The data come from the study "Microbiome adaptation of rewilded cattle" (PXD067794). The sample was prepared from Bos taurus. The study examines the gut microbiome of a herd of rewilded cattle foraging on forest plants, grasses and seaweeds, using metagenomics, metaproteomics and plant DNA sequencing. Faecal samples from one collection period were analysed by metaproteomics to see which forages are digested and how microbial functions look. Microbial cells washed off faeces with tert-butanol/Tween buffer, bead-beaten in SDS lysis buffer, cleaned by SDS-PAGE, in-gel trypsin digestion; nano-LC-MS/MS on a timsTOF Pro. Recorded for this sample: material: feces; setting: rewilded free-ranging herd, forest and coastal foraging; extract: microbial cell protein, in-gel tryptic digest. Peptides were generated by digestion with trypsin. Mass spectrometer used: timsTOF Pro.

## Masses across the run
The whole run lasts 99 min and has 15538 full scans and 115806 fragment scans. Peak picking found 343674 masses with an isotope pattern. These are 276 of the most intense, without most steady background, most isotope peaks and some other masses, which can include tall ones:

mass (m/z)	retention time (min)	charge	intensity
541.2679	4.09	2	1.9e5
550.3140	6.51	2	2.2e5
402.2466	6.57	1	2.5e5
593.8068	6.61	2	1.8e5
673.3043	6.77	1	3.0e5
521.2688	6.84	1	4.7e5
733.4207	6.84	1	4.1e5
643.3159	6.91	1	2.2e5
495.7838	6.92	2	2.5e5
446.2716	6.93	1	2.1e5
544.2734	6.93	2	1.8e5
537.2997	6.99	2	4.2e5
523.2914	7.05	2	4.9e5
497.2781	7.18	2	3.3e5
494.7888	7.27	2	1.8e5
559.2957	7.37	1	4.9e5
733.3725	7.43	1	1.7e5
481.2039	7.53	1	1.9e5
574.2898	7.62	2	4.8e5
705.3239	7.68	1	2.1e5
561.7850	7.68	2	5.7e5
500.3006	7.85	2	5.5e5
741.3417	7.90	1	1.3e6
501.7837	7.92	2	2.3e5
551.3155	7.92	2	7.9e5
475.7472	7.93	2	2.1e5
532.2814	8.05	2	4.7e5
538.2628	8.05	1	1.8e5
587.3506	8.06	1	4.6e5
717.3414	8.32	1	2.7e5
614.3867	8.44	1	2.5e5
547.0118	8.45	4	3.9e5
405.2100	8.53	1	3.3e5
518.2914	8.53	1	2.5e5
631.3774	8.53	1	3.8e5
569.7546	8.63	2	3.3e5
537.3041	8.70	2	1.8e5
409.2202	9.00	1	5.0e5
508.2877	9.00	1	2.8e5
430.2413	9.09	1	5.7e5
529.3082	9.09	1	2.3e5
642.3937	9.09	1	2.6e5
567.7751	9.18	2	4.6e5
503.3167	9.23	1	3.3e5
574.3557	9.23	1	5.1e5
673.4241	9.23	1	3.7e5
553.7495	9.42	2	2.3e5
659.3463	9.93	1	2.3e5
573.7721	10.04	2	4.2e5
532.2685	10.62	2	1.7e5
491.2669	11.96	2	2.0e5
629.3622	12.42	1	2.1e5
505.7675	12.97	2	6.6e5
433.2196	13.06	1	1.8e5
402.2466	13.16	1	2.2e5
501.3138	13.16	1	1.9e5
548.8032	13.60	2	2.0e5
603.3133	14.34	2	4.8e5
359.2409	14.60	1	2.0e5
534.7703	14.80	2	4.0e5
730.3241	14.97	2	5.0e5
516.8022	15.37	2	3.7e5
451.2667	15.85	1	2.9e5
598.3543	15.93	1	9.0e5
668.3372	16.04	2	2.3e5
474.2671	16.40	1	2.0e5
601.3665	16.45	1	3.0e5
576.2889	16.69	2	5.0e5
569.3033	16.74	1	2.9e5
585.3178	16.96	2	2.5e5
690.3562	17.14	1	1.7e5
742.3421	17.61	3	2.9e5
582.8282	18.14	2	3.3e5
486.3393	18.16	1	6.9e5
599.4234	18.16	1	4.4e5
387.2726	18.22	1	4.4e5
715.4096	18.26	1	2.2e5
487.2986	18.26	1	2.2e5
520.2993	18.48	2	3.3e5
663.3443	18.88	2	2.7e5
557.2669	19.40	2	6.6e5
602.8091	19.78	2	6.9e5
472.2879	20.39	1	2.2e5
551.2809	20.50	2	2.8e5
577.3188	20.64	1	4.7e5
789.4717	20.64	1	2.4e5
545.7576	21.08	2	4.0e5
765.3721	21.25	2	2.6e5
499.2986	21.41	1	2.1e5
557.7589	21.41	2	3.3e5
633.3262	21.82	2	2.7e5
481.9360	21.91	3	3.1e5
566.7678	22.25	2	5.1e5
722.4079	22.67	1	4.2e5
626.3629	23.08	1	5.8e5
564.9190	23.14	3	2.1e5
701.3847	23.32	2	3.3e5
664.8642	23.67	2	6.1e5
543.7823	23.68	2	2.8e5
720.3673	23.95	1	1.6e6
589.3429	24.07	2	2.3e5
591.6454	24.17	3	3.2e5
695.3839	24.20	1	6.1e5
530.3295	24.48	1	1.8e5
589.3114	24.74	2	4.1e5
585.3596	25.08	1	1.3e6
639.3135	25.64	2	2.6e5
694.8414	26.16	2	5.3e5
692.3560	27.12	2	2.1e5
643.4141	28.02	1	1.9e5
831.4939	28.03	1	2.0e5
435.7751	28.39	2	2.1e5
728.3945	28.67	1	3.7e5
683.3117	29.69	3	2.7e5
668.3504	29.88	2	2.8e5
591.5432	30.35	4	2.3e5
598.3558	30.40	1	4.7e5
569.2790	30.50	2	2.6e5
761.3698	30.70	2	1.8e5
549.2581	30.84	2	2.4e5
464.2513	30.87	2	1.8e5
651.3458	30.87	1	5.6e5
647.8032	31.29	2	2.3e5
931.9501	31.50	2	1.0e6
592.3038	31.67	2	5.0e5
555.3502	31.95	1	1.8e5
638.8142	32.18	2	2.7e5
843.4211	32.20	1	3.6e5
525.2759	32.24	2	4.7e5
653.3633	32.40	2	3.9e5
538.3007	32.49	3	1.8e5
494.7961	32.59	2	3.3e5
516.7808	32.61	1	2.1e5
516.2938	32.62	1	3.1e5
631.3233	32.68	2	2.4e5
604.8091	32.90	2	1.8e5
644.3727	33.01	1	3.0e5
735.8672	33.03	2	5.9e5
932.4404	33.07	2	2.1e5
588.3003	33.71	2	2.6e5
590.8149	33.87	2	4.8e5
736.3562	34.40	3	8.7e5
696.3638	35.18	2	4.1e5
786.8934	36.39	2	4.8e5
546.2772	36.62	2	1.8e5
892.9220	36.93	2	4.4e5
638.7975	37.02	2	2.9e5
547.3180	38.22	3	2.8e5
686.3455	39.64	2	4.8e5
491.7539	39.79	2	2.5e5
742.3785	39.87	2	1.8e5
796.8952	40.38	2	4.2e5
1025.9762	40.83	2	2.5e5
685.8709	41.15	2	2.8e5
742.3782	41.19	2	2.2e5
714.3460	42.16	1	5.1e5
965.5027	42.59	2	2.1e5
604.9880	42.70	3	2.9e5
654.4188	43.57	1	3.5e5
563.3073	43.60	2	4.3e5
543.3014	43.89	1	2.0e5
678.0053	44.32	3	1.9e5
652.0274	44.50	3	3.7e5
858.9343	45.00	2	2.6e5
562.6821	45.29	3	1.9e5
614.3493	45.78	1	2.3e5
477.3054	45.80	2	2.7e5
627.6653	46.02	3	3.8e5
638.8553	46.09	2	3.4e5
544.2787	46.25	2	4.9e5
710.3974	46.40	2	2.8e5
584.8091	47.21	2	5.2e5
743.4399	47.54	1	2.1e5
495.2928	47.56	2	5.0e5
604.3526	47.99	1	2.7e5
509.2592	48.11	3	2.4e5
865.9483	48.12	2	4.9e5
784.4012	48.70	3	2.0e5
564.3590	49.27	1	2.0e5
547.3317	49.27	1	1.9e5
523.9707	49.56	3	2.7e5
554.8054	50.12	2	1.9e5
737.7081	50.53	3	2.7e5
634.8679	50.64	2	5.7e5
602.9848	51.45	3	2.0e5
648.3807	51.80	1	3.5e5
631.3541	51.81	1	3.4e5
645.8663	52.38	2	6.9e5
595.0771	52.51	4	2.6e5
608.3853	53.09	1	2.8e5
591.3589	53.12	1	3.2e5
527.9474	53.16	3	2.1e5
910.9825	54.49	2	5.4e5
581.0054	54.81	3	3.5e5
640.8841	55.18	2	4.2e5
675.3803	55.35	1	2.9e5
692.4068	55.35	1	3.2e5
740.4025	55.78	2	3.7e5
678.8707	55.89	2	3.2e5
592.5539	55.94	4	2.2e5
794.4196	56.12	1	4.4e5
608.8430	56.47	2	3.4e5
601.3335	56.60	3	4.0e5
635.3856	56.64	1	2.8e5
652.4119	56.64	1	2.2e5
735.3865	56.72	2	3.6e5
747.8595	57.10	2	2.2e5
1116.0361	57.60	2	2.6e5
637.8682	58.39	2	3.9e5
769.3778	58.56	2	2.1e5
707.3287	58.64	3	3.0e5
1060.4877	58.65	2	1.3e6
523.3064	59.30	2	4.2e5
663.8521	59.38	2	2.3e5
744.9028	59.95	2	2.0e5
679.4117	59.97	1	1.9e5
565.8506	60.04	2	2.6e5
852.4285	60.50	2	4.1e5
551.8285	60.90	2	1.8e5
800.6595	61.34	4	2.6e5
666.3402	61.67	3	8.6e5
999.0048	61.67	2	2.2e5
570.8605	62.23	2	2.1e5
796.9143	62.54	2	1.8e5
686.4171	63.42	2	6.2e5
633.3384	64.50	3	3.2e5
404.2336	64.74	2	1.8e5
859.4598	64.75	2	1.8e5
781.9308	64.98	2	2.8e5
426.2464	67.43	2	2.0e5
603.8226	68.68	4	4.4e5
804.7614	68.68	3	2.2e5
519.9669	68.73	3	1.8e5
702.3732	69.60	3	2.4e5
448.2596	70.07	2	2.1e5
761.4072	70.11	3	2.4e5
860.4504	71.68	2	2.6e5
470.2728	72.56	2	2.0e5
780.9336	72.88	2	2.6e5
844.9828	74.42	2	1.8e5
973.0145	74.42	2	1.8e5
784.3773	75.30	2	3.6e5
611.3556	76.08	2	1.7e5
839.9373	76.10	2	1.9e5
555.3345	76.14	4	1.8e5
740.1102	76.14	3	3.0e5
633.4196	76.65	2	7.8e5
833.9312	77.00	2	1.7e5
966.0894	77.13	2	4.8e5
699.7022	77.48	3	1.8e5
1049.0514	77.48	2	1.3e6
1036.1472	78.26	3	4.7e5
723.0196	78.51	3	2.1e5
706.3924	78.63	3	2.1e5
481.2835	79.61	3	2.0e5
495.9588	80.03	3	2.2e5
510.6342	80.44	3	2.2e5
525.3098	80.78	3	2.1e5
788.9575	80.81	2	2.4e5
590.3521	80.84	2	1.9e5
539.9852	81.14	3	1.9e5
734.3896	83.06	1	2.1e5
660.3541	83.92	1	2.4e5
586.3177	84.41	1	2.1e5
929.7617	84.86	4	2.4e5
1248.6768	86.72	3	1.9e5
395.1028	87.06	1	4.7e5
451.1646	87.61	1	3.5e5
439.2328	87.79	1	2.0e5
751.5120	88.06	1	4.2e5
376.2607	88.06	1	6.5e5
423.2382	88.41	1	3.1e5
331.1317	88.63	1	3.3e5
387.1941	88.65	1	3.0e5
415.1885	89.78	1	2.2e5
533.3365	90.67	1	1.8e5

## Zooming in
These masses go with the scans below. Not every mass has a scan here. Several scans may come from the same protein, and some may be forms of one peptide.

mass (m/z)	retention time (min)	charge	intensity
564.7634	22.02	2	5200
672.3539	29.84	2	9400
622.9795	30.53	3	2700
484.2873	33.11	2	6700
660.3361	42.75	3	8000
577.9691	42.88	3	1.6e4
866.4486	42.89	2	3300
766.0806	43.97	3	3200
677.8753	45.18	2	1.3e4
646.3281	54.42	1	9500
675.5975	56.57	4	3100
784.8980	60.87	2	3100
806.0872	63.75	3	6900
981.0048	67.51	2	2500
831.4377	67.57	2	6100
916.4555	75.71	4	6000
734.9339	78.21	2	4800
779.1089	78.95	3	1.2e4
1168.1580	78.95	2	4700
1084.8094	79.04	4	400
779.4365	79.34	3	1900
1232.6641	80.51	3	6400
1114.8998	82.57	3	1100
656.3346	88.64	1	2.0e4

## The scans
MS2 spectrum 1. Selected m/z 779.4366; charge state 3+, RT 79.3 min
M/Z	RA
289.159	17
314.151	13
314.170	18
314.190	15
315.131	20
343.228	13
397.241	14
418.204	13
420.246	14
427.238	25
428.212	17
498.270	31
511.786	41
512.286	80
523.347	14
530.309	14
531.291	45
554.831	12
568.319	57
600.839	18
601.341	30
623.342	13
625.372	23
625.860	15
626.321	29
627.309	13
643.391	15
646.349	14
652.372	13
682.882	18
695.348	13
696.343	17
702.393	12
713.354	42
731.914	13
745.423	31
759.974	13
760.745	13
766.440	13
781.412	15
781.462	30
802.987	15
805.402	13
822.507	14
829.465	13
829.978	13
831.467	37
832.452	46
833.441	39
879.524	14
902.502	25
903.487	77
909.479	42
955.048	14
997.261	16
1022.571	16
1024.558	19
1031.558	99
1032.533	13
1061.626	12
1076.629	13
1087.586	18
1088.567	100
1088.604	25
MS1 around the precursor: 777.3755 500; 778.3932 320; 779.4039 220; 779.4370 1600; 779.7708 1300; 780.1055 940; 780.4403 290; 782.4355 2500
ID: NAQIAQSPVLLLGGAASTLLQ[Deamidated]NR
Reliability: likely
Close rivals: NAQIAQSPVLLLGGAASTLLQN[Deamidated]R - long shot
Too few site-determining ions to place the modification firmly.
From: 2-hydroxyacyl-CoA lyase 2 (ILVBL, A6QQT9)
Peak annotations for the first candidate: 289.159 y2; 418.204 y3; 531.291 y4; 745.423 y6; 832.452 y7; 903.487 y8; 1031.558 y10; 1088.567 y11; 601.341 y12^2; 314.151 b3; 427.238 b4; 498.270 b5; 626.321 b6; 713.354 b7; 909.479 b9; 1022.571 b10; 695.348 b7-18; 696.343 b7-17

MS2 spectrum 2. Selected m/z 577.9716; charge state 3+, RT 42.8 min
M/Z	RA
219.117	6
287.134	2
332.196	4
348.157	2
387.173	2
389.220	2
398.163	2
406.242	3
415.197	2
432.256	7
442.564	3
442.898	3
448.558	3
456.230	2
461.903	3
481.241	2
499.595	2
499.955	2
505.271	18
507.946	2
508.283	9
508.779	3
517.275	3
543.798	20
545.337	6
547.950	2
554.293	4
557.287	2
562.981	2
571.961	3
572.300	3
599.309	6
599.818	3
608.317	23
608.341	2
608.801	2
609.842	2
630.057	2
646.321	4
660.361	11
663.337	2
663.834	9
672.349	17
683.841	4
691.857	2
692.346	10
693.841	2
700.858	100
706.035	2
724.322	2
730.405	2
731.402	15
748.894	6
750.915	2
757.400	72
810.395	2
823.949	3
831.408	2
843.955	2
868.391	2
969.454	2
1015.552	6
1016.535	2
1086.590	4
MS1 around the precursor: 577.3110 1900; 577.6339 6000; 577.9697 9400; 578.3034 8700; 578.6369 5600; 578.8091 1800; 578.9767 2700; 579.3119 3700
ID: AFLGQEAGNLADLKER
Reliability: near certain
From: SLC3A2 protein (SLC3A2, Q08DL0)
Peak annotations: 432.256 y3; 545.337 y4; 660.361 y5; 731.402 y6; 1015.552 y9; 508.283 y9^2; 1086.590 y10; 543.798 y10^2; 608.317 y11^2; 672.349 y12^2; 700.858 y13^2; 757.400 y14^2; 505.271 y14^3; 554.293 y15^3; 219.117 b2; 332.196 b3; 389.220 b4; 517.275 b5; 646.321 b6; 287.134 y2-17; 599.309 y11-18^2; 663.337 y12-18^2; 663.834 y12-17^2; 691.857 y13-18^2; 692.346 y13-17^2; 748.894 y14-17^2; 571.961 parent-18^3; 572.300 parent-17^3

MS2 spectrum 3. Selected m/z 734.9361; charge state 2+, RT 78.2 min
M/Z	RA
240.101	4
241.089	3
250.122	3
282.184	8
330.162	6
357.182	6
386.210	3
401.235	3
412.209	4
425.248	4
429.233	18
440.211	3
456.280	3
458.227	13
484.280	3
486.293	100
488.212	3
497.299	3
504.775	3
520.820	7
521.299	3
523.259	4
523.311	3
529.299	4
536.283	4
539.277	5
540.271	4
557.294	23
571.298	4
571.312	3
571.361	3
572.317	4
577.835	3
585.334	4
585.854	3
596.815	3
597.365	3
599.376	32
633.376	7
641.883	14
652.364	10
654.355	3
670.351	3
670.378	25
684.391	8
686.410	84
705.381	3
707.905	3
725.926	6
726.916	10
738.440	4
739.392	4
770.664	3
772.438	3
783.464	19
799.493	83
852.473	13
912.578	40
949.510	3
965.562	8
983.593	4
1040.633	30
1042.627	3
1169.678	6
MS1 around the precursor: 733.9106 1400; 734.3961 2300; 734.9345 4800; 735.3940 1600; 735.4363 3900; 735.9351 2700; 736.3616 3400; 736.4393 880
ID: VSLEQILSLPELK
Reliability: near certain
From: Calcium and integrin-binding protein 1 (CIB1, Q17QE5)
Peak annotations: 486.293 y4; 599.376 y5; 686.410 y6; 799.493 y7; 912.578 y8; 1040.633 y9; 520.820 y9^2; 1169.678 y10; 641.883 y11^2; 429.233 b4; 557.294 b5; 670.378 b6; 783.464 b7; 633.376 y11-17^2; 282.184 b3-18; 539.277 b5-18; 540.271 b5-17; 652.364 b6-18; 965.562 b9-18; 529.299 a5; 725.926 parent-18^2; 458.227 int SLEQ; 484.280 int LEQI

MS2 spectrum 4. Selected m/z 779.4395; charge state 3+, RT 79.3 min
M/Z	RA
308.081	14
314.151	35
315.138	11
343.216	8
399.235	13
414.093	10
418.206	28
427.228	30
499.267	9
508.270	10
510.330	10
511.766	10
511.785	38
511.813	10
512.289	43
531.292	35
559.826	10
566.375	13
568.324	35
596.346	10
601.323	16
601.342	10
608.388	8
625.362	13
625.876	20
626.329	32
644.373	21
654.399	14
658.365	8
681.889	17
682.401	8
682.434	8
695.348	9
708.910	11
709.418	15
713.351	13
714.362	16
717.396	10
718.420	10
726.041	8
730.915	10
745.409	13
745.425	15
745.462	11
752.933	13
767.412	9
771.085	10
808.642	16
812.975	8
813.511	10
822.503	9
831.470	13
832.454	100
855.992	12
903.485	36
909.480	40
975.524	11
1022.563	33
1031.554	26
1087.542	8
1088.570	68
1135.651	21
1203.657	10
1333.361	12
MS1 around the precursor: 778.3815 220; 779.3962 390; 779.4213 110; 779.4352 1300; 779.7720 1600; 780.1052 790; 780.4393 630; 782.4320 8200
ID: NAQIAQSPVLLLGGAASTLLQ[Deamidated]NR
Reliability: toss-up
Close rivals: NAQIAQSPVLLLGGAASTLLQN[Deamidated]R - toss-up
Too few site-determining ions to place the modification firmly.
From: 2-hydroxyacyl-CoA lyase 2 (ILVBL, A6QQT9)
Peak annotations for the first candidate: 418.206 y3; 531.292 y4; 644.373 y5; 745.425 y6; 832.454 y7; 903.485 y8; 1031.554 y10; 1088.570 y11; 601.323 y12^2; 855.992 y17^2; 314.151 b3; 427.228 b4; 626.329 b6; 713.351 b7; 909.480 b9; 1022.563 b10; 1135.651 b11; 695.348 b7-18; 399.235 a4

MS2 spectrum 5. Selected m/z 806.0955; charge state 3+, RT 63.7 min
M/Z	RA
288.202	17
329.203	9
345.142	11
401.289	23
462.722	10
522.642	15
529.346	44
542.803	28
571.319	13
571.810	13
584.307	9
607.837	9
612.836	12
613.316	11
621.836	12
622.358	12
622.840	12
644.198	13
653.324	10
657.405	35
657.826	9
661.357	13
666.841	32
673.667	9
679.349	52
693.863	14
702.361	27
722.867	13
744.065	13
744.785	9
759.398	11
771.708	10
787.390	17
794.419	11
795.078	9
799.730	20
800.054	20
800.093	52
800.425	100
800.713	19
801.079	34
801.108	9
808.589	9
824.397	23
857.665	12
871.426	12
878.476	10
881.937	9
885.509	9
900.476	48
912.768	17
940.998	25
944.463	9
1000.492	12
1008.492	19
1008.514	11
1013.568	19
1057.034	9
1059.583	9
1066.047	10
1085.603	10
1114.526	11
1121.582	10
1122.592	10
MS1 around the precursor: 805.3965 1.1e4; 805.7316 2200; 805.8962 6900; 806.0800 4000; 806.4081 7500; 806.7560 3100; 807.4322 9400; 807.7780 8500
ID: SVSEDRLLIAGTDSSDLQQILR
Reliability: near certain
From: SLC3A2 protein (SLC3A2, Q08DL0)
Peak annotations: 288.202 y2; 401.289 y3; 529.346 y4; 657.405 y5; 329.203 y5^2; 885.509 y7; 1059.583 y9; 666.841 y12^2; 702.361 y13^2; 744.065 y20^3; 787.390 b7; 900.476 b8; 1013.568 b9; 542.803 b10^2; 571.319 b11^2; 621.836 b12^2; 679.349 b13^2; 722.867 b14^2; 944.463 b18^2; 1008.492 b19^2; 1121.582 b21^2; 657.826 y12-18^2; 612.836 b12-18^2; 613.316 b12-17^2; 871.426 b17-18^2; 759.398 a7; 800.093 parent-18^3; 800.425 parent-17^3; 345.142 int AGTD

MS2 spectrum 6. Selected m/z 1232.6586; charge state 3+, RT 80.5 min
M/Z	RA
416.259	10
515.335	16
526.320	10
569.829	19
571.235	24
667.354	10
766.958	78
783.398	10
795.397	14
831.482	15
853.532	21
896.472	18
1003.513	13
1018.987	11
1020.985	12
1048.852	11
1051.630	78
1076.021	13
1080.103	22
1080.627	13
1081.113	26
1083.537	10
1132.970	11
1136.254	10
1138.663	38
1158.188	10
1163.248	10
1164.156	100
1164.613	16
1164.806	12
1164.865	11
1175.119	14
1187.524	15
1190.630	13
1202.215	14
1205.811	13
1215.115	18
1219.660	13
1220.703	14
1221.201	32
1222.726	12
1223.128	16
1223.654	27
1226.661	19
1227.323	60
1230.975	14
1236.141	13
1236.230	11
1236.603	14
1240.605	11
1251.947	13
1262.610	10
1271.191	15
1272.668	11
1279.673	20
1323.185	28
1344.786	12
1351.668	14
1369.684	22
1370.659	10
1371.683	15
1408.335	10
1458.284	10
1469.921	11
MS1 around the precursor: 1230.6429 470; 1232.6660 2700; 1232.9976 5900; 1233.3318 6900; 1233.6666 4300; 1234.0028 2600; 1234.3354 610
ID: DSAPAELVLSDGTLPAPELSAEPAILSPTPGALVQLR
Reliability: very likely
From: Alpha-1B-glycoprotein (A1BG, Q2KJF1)
Peak annotations: 416.259 y3; 515.335 y4; 853.532 y8; 1051.630 y10; 526.320 y10^2; 1138.663 y11; 569.829 y11^2; 766.958 y15^2; 831.482 y16^2; 1080.103 y21^2; 1164.156 y23^2; 1220.703 y24^2; 571.235 b6; 783.398 b8; 896.472 b9; 1369.684 b14; 1351.668 b14-18; 1226.661 parent-18^3; 1221.201 y24^2+i

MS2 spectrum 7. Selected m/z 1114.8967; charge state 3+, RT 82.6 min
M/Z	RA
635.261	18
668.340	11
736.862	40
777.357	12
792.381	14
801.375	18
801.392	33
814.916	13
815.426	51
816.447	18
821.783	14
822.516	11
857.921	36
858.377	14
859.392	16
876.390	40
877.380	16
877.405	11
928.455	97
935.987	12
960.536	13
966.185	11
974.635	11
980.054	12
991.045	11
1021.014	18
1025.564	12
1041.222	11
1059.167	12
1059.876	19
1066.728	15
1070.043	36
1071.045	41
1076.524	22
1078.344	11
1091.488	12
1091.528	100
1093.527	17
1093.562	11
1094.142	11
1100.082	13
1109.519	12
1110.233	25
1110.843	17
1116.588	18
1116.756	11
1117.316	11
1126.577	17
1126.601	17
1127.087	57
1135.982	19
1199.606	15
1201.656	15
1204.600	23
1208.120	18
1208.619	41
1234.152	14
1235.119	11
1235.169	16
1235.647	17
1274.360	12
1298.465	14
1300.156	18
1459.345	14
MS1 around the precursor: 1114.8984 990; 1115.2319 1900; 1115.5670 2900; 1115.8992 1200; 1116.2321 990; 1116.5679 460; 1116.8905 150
ID: AAM[Oxidation]AAAQSGTPGPVFVELPLDVLYPYFM[Oxidation]VQK
Reliability: toss-up
From: 2-hydroxyacyl-CoA lyase 2 (ILVBL, A6QQT9), if the peptide is right
Peak annotations: 668.340 y5; 928.455 y7; 1091.528 y8; 1204.600 y9; 814.916 y13^2; 935.987 y15^2; 1234.152 y21^2; 876.390 b10; 1100.082 y18-17^2; 858.377 b10-18; 1109.519 b13-18; 1093.562 parent-64^3

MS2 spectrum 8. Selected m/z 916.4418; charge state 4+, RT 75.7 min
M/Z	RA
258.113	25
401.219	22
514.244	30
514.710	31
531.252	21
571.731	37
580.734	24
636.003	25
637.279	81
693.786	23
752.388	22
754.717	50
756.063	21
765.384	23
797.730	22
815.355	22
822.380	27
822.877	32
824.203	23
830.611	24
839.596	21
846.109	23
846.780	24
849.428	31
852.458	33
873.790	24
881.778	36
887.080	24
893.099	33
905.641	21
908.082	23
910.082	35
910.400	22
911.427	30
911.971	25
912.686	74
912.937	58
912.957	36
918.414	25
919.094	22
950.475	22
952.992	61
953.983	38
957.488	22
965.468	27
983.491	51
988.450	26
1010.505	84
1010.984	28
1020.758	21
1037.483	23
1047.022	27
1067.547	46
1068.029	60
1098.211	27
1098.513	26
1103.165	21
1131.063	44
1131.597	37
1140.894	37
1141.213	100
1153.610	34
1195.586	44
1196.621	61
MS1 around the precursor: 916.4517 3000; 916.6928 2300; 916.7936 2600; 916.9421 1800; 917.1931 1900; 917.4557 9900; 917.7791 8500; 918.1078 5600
ID: NQEDDLTETNLEQIDPIFGSKEDFESLLHSAK
Reliability: toss-up
From: SLC3A2 protein (SLC3A2, Q08DL0), if the peptide is right
Peak annotations: 952.992 y17^2; 1010.505 y18^2; 1131.063 y20^2; 1195.586 y21^2; 983.491 y26^3; 1140.894 y30^3; 765.384 y14-18^2

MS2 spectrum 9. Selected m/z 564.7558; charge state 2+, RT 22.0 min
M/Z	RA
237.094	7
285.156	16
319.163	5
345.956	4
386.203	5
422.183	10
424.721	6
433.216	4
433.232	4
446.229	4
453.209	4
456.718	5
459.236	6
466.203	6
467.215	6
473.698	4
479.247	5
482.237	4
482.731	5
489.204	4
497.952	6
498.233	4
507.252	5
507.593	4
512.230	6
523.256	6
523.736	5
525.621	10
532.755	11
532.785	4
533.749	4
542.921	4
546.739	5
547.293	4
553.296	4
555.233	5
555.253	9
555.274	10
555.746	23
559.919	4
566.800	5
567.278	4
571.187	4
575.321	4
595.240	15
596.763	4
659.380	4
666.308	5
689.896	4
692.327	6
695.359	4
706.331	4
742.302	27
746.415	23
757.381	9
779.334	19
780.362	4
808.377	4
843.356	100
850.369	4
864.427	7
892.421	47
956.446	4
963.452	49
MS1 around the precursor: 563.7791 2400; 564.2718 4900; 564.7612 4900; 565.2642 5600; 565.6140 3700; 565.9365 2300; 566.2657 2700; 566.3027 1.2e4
ID: TDFRDGSIAM[Oxidation]
Reliability: very likely
From: 2-hydroxyacyl-CoA lyase 2 (ILVBL, A6QQT9)
Peak annotations: 237.094 y2; 456.718 y8^2; 779.334 b7; 892.421 b8; 963.452 b9; 482.237 b9^2; 424.721 y8-64^2; 864.427 a8; 532.755 parent-64^2; 555.746 parent-18^2

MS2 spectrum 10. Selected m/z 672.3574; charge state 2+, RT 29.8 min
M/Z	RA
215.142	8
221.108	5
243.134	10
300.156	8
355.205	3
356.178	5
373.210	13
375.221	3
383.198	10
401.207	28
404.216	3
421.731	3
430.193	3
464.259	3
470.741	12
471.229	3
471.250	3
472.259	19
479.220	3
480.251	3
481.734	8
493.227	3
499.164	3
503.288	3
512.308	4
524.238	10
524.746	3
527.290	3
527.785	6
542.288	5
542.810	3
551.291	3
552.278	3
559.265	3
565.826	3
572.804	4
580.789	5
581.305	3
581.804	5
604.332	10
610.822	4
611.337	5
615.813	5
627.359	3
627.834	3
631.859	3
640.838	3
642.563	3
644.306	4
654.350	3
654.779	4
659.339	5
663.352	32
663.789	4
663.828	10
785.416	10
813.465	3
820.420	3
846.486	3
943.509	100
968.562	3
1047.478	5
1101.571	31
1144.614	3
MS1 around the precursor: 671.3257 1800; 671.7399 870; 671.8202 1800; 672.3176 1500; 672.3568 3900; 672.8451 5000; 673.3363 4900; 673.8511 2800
ID: IEGTPLETVQEK
Reliability: near certain
From: NADH dehydrogenase [ubiquinone] 1 beta subcomplex subunit 3 (NDUFB3, Q02365)
Peak annotations: 404.216 y3; 503.288 y4; 604.332 y5; 943.509 y8; 472.259 y8^2; 1101.571 y10; 551.291 y10^2; 615.813 y11^2; 243.134 b2; 300.156 b3; 401.207 b4; 611.337 b6; 542.288 y10-18^2; 383.198 b4-18; 480.251 b5-18; 215.142 a2; 373.210 a4; 663.352 parent-18^2

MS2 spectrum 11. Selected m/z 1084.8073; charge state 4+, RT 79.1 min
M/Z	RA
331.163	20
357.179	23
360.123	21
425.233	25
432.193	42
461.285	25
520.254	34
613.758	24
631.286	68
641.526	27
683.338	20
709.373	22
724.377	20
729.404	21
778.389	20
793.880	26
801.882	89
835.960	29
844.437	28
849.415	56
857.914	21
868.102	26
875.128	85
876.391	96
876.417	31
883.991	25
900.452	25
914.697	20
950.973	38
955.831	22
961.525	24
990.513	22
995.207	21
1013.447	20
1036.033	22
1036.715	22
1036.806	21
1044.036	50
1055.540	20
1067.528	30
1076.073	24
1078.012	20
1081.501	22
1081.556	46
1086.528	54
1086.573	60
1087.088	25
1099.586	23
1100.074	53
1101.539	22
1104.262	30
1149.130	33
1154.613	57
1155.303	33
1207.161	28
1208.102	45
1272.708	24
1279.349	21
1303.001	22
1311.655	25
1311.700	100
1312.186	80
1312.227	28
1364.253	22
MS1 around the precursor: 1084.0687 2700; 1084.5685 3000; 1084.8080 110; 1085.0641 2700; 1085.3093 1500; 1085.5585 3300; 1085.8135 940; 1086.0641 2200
ID: AAM[Oxidation]AAAQSGTPGPVFVELPLDVLYPYFMVQKEM[Dioxidation]VPAKPPK
Reliability: long shot
Close rivals: AAM[Oxidation]AAAQSGTPGPVFVELPLDVLYPYFM[Dioxidation]VQKEMVPAKPPK - long shot
Too few site-determining ions to place the modification firmly.
From: 2-hydroxyacyl-CoA lyase 2 (ILVBL, A6QQT9), if the peptide is right
Peak annotations for the first candidate: 1099.586 y18^2; 1149.130 y19^2; 1311.700 y22^2; 432.193 b5; 631.286 b7; 876.391 b10; 1013.447 b12-17

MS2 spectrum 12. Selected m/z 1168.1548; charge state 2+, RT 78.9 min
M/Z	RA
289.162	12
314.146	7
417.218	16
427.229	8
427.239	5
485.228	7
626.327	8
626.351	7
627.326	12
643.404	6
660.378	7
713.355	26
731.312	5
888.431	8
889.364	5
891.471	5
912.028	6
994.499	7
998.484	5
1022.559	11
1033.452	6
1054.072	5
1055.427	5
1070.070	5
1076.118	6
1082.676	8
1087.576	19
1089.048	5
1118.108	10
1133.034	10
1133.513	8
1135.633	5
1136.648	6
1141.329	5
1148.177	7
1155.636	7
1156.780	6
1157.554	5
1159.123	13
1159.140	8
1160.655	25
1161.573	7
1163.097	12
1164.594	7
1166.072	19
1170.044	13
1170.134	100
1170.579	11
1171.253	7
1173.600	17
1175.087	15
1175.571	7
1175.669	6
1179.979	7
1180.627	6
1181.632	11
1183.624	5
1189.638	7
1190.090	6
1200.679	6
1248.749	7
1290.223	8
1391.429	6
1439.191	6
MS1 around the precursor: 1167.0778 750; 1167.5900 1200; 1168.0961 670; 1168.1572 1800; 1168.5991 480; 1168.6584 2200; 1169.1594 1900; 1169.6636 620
ID: NAQIAQSPVLLLGGAASTLLQNR
Reliability: very likely
From: 2-hydroxyacyl-CoA lyase 2 (ILVBL, A6QQT9)
Peak annotations: 289.162 y2; 417.218 y3; 1087.576 y11; 1200.679 y12; 314.146 b3; 427.229 b4; 626.327 b6; 713.355 b7; 1022.559 b10; 1135.633 b11; 1248.749 b12; 626.351 y5-17; 1183.624 y12-17; 891.471 b9-18; 1159.140 parent-18^2

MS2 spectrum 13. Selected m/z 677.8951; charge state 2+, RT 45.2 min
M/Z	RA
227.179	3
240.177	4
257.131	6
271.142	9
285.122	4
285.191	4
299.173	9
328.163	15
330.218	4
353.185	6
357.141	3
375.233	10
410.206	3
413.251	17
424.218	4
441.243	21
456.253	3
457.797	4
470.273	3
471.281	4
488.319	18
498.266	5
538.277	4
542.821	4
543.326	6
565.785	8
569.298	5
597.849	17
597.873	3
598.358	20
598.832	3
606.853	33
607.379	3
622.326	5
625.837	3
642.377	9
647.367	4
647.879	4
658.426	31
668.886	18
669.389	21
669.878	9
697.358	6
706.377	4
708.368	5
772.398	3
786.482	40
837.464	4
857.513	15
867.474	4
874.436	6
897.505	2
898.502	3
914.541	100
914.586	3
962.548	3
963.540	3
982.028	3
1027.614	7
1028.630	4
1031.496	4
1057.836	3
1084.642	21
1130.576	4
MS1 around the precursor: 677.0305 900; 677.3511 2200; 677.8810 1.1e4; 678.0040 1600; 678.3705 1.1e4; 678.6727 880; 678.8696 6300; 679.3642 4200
ID: AAQGLGAQGLLLSR
Reliability: near certain
From: 2-hydroxyacyl-CoA lyase 2 (ILVBL, A6QQT9)
Peak annotations: 375.233 y3; 488.319 y4; 658.426 y6; 786.482 y7; 857.513 y8; 914.541 y9; 1027.614 y10; 1084.642 y11; 542.821 y11^2; 606.853 y12^2; 642.377 y13^2; 271.142 b3; 328.163 b4; 441.243 b5; 498.266 b6; 569.298 b7; 697.358 b8; 867.474 b10; 897.505 y9-17; 597.849 y12-18^2; 424.218 b5-17; 962.548 b11-18; 963.540 b11-17; 413.251 a5; 470.273 a6; 668.886 parent-18^2; 669.389 parent-17^2

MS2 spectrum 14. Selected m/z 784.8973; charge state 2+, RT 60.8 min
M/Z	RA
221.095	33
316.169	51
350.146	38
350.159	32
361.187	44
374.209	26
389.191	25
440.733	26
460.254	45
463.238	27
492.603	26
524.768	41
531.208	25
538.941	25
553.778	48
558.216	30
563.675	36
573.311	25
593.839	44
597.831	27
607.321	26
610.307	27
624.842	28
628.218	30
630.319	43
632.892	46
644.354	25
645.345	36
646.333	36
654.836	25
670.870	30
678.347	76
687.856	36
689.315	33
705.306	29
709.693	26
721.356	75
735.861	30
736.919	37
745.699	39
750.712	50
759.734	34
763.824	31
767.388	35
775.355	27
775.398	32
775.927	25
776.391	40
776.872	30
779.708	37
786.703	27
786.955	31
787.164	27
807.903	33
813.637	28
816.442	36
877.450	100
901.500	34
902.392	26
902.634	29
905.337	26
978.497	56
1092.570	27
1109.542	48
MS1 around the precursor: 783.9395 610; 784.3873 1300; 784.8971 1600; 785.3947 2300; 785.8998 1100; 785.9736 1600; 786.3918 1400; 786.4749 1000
ID: FW[Oxidation]LQTGVDGFQVR
Reliability: toss-up
From: SLC3A2 protein (SLC3A2, Q08DL0), if the peptide is right
Peak annotations: 721.356 y6; 361.187 y6^2; 877.450 y8; 978.497 y9; 553.778 y10^2; 350.146 b2; 463.238 b3; 776.391 parent-17^2

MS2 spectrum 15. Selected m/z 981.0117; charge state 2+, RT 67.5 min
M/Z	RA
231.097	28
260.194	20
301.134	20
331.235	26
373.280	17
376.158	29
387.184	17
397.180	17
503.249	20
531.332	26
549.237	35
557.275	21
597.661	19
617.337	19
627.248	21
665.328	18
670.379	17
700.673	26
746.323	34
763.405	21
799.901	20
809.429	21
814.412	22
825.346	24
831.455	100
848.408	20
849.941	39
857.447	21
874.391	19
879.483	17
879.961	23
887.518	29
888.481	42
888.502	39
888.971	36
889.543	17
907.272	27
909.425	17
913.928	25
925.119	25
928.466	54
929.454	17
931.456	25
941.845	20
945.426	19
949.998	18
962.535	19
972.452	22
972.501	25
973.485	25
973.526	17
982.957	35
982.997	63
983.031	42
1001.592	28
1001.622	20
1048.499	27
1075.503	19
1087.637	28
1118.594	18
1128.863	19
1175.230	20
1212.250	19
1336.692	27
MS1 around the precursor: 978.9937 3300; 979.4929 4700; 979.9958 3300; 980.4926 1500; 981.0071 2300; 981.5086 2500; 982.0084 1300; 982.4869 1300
ID: GQNPW[Oxidation]FQSIQIDTVAIK
Reliability: long shot
From: SLC3A2 protein (SLC3A2, Q08DL0), if the peptide is right
Peak annotations: 260.194 y2; 331.235 y3; 887.518 y8; 1087.637 y10; 831.455 y14^2; 888.481 y15^2; 397.180 b4; 746.323 b6; 874.391 b7; 879.961 y15-17^2; 972.501 parent-17^2

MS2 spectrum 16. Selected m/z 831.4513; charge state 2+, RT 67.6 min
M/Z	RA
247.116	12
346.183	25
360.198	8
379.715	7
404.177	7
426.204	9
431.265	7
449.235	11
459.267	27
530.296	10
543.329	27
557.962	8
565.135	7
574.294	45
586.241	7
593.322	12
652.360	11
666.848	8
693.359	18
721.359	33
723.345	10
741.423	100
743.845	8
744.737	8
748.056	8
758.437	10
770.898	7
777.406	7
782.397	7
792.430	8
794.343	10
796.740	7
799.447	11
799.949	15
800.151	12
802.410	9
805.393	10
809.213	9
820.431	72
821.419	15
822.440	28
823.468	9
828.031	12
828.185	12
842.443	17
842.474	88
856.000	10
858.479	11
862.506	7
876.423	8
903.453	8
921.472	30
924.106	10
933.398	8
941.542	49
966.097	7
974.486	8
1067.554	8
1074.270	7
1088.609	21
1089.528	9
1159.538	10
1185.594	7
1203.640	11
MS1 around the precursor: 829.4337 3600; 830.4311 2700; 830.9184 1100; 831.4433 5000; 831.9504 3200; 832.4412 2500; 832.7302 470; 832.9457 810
ID: VM[Oxidation]VLDFVTPTPLGTR
Reliability: near certain
From: Thioredoxin reductase 1, cytoplasmic (TXNRD1, O62768)
Peak annotations: 543.329 y5; 741.423 y7; 842.474 y8; 941.542 y9; 1088.609 y10; 1203.640 y11; 346.183 b3; 459.267 b4; 574.294 b5; 721.359 b6; 820.431 b7; 921.472 b8; 593.322 y11-18^2; 802.410 b7-18; 903.453 b8-18; 792.430 a7; 822.440 parent-18^2; 360.198 int M[Oxidation]VL

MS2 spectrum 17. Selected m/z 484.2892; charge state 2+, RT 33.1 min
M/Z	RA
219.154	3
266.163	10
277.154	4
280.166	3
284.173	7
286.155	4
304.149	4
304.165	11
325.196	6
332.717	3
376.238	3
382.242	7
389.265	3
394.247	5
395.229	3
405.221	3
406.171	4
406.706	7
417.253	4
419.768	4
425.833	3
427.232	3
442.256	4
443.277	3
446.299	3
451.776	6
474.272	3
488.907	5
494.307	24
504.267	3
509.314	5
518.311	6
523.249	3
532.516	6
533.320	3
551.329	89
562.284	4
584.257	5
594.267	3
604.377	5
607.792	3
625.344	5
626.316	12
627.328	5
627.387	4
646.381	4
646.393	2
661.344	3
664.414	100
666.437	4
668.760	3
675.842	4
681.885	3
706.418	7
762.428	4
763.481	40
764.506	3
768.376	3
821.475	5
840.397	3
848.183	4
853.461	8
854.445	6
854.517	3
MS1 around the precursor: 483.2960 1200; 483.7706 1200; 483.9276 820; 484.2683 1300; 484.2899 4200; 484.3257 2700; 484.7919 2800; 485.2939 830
ID: GFVLGPIHK
Reliability: near certain
From: SLC3A2 protein (SLC3A2, Q08DL0)
Peak annotations: 284.173 y2; 494.307 y4; 551.329 y5; 664.414 y6; 332.717 y6^2; 763.481 y7; 382.242 y7^2; 304.165 b3; 417.253 b4; 474.272 b5; 821.475 b8; 266.163 y2-18; 286.155 b3-18

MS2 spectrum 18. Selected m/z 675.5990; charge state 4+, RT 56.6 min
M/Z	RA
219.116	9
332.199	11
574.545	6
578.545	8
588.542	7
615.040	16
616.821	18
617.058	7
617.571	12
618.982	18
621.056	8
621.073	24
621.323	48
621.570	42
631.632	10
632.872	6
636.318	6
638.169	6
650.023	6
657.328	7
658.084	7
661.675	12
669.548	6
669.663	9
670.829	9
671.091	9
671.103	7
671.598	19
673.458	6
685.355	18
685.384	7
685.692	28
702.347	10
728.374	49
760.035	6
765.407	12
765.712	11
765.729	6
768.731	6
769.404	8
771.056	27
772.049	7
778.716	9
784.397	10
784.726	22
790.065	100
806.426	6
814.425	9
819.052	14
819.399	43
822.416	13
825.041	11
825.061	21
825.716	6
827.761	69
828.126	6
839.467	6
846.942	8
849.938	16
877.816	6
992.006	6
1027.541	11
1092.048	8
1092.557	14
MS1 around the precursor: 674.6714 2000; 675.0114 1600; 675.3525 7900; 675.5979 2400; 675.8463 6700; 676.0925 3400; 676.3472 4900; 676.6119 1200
Compared with scan 2, this peptide measures about 967.47 Da heavier. Recurring here: that scan's b2 and b3. Shifted by that mass, divided by the ion's charge: scan 2's y9^2 to 992.006 (y17^2 here), y10^2 to 1027.541 (y18^2 here), y11^2 to 1092.048 (y19^2 here), y14^3 to 827.761 (y22^3 here).
ID: AFLGQEAGNLADLKERM[Oxidation]DYLSTLK
Reliability: very likely
From: SLC3A2 protein (SLC3A2, Q08DL0)
Peak annotations: 839.467 y7; 636.318 y10^2; 814.425 y13^2; 849.938 y14^2; 992.006 y17^2; 661.675 y17^3; 1027.541 y18^2; 685.355 y18^3; 1092.048 y19^2; 728.374 y19^3; 771.056 y20^3; 790.065 y21^3; 827.761 y22^3; 621.073 y22^4; 219.116 b2; 332.199 b3; 822.416 y7-17; 671.091 parent-18^4; 621.323 y22^4+i; 621.570 y22^4+2i; 685.692 y18^3+i; 1092.557 y19^2+i

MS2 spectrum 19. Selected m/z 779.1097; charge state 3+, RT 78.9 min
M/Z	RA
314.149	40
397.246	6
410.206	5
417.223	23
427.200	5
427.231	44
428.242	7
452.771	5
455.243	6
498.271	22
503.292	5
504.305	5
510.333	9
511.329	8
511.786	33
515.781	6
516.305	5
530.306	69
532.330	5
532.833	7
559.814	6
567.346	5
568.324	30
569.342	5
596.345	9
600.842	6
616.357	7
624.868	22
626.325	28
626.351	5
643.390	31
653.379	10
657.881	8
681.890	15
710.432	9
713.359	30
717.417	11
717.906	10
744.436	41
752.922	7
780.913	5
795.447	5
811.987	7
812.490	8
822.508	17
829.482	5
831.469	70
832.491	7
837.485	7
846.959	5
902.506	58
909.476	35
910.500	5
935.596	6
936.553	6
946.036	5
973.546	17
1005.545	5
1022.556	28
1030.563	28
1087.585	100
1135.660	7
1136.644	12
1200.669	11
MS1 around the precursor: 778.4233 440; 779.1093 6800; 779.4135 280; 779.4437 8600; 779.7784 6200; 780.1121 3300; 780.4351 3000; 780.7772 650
The same neutral mass as scan 12, in a different charge state and at about the same time. Shared peaks include that scan's b3, b4, b6, b7, b10, y3, y11 and y12.
ID: NAQIAQSPVLLLGGAASTLLQNR
Reliability: near certain
From: 2-hydroxyacyl-CoA lyase 2 (ILVBL, A6QQT9)
Peak annotations: 417.223 y3; 530.306 y4; 643.390 y5; 744.436 y6; 831.469 y7; 902.506 y8; 973.546 y9; 1030.563 y10; 515.781 y10^2; 1087.585 y11; 1200.669 y12; 600.842 y12^2; 811.987 y16^2; 717.417 y21^3; 314.149 b3; 427.231 b4; 498.271 b5; 626.325 b6; 713.359 b7; 909.476 b9; 1022.556 b10; 1135.660 b11; 946.036 y19-18^2; 410.206 b4-17; 1005.545 b10-17; 397.246 int SPVL; 812.490 y16^2+i

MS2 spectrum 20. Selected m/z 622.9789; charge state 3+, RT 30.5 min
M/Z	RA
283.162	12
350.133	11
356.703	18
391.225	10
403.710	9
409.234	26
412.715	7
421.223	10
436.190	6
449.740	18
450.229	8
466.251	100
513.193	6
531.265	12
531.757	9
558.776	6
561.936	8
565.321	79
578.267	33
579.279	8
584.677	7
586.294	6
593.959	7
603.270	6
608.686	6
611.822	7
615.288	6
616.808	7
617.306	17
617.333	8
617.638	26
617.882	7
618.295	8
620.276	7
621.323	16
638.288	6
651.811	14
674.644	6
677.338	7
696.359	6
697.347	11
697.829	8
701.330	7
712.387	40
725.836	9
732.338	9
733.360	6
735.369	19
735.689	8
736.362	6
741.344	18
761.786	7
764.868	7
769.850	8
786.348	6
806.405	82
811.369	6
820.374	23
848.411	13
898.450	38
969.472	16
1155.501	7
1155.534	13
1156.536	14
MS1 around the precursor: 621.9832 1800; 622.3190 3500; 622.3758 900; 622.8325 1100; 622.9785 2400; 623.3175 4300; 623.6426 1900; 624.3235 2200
ID: KVTYENAYGEFVGPHR
Reliability: near certain
From: Thioredoxin reductase 1, cytoplasmic (TXNRD1, O62768)
Peak annotations: 409.234 y3; 466.251 y4; 565.321 y5; 283.162 y5^2; 712.387 y6; 356.703 y6^2; 421.223 y7^2; 898.450 y8; 531.265 y9^2; 769.850 y13^2; 820.374 y14^2; 621.323 b5; 735.369 b6; 806.405 b7; 403.710 b7^2; 969.472 b8; 1155.534 b10; 578.267 b10^2; 651.811 b11^2; 701.330 b12^2; 615.288 y11-17^2; 811.369 y14-18^2; 617.306 parent-17^3; 350.133 int YGE; 617.638 parent-17^3+i; 1156.536 b10+i

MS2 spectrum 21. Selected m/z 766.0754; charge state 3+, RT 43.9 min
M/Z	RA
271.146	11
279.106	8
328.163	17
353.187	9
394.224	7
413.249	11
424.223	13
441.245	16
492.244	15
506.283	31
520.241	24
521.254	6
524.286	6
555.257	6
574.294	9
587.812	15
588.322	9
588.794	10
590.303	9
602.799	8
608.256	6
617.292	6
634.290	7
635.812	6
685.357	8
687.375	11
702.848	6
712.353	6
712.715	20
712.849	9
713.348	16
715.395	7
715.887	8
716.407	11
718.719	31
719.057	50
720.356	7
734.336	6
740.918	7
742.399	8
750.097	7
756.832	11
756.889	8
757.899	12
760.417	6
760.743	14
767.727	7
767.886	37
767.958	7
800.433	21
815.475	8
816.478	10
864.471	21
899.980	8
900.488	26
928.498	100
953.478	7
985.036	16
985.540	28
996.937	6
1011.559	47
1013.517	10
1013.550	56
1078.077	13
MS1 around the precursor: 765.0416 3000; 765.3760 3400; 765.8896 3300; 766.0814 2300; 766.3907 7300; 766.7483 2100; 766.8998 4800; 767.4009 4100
Against scan 13, this peptide measures about 941.43 Da heavier. Recurring here: scan 13's b4 and b5. Shifted by that mass, divided by the ion's charge: scan 13's y11^2 to 1013.550 (y19^2 here).
ID: AAQGLGAQGLLLSRENEDQVVK
Reliability: very likely
From: 2-hydroxyacyl-CoA lyase 2 (ILVBL, A6QQT9)
Peak annotations: 715.395 y12^2; 800.433 y14^2; 864.471 y15^2; 899.980 y16^2; 928.498 y17^2; 985.036 y18^2; 1013.550 y19^2; 718.719 y20^3; 742.399 y21^3; 328.163 b4; 441.245 b5; 424.223 b5-17; 413.249 a5; 760.417 parent-17^3; 719.057 y20^3+i; 985.540 y18^2+i

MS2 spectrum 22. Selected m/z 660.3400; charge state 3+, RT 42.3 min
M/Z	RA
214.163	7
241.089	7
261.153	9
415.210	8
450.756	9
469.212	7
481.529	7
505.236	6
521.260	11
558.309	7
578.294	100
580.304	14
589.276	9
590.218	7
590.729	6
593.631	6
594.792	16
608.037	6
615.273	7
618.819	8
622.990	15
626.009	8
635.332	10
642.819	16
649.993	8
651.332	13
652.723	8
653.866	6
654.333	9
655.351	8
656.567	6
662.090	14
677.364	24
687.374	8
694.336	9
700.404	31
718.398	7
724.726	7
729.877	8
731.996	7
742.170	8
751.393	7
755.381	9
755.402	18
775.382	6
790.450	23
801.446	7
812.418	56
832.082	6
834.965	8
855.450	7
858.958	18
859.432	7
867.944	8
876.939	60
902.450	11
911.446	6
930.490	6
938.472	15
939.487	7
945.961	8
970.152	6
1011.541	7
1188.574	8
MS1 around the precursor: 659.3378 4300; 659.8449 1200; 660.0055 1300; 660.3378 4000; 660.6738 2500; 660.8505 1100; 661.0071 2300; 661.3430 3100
ID: LRSETITEEELVGLM[Oxidation]NK at M+1
Reliability: very likely
From: Carbonyl reductase (NADPH) (MGC127133, Q3T0T9)
Peak annotations: 261.153 y2; 578.294 y5; 677.364 y6; 790.450 y7; 700.404 b6; 801.446 b7; 930.490 b8; 1188.574 b10; 594.792 b10^2; 651.332 b11^2; 859.432 b15^2; 521.260 b9-18^2; 642.819 b11-17^2; 654.333 parent-17^3

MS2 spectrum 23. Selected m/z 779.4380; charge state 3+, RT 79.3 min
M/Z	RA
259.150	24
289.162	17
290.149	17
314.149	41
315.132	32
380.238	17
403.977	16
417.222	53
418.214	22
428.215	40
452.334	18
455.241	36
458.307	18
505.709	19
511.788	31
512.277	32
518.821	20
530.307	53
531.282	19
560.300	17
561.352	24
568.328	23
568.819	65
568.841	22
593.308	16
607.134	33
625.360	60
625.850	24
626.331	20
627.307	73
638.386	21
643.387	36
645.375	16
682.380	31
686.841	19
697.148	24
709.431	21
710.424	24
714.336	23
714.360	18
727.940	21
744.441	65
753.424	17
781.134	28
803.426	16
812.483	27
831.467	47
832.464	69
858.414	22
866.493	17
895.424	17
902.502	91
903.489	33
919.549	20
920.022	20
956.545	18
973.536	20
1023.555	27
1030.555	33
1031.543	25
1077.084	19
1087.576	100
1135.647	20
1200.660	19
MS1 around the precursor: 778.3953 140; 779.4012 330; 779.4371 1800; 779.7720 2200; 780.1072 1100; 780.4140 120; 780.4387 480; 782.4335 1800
ID: NAQ[Deamidated]IAQSPVLLLGGAASTLLQNR
Reliability: toss-up
Close rivals: N[Deamidated]AQIAQSPVLLLGGAASTLLQNR - toss-up; NAQIAQ[Deamidated]SPVLLLGGAASTLLQNR - long shot
Too few site-determining ions to place the modification firmly.
From: 2-hydroxyacyl-CoA lyase 2 (ILVBL, A6QQT9)
Peak annotations for the first candidate: 289.162 y2; 417.222 y3; 530.307 y4; 643.387 y5; 744.441 y6; 831.467 y7; 902.502 y8; 973.536 y9; 1030.555 y10; 1087.576 y11; 1200.660 y12; 315.132 b3; 428.215 b4; 627.307 b6; 714.336 b7; 1023.555 b10

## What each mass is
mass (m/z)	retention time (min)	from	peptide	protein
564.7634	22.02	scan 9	TDFRDGSIAM[Oxidation]	ILVBL
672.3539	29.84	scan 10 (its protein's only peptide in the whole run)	IEGTPLETVQEK	NDUFB3 (rests on one peptide)
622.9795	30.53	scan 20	KVTYENAYGEFVGPHR	TXNRD1
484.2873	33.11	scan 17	GFVLGPIHK	SLC3A2
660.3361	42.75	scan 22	LRSETITEEELVGLM[Oxidation]NK at M+1	Carbonyl reductase (NADPH) (Q3T0T9)
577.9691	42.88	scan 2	AFLGQEAGNLADLKER	SLC3A2
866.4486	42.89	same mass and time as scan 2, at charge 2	AFLGQEAGNLADLKER	SLC3A2
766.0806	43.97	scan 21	AAQGLGAQGLLLSRENEDQVVK	ILVBL
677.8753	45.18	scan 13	AAQGLGAQGLLLSR	ILVBL
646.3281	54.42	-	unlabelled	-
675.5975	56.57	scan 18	AFLGQEAGNLADLKERM[Oxidation]DYLSTLK	SLC3A2
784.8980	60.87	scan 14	FW[Oxidation]LQTGVDGFQVR (only a guess)	SLC3A2, if the peptide is right
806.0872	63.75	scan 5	SVSEDRLLIAGTDSSDLQQILR	SLC3A2
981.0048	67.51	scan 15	GQNPW[Oxidation]FQSIQIDTVAIK (only a guess)	SLC3A2, if the peptide is right
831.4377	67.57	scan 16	VM[Oxidation]VLDFVTPTPLGTR	TXNRD1
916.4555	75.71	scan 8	NQEDDLTETNLEQIDPIFGSKEDFESLLHSAK (uncertain)	SLC3A2, if the peptide is right
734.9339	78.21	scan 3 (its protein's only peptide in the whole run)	VSLEQILSLPELK	CIB1 (rests on one peptide)
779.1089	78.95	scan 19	NAQIAQSPVLLLGGAASTLLQNR	ILVBL
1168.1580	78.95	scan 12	NAQIAQSPVLLLGGAASTLLQNR	ILVBL
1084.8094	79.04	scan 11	AAM[Oxidation]AAAQSGTPGPVFVELPLDVLYPYFMVQKEM[Dioxidation]VPAKPPK (only a guess)	ILVBL, if the peptide is right
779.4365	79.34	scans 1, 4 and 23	NAQIAQSPVLLLGGAASTLLQ[Deamidated]NR (site uncertain)	ILVBL
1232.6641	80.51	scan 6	DSAPAELVLSDGTLPAPELSAEPAILSPTPGALVQLR	A1BG
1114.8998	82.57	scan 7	AAM[Oxidation]AAAQSGTPGPVFVELPLDVLYPYFM[Oxidation]VQK (uncertain)	ILVBL, if the peptide is right
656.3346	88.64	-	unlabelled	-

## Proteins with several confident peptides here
- Scans 1, 4, 9, 12, 13, 19, 21 and 23: 4 peptides of 2-hydroxyacyl-CoA lyase 2 (ILVBL, A6QQT9). These scans cover residues 135-157, 578-599 and 623-632 of its 632 residues. Scans 7 and 11 may belong here too.
- Scans 2, 5, 17 and 18: 4 peptides of SLC3A2 protein (SLC3A2, Q08DL0). These scans cover residues 173-196, 199-207 and 311-332 of its 572 residues. Scans 8, 14 and 15 may belong here too.
- Scans 16 and 20: 2 peptides of Thioredoxin reductase 1, cytoplasmic (TXNRD1, O62768). These scans cover residues 38-52 and 124-139 of its 499 residues.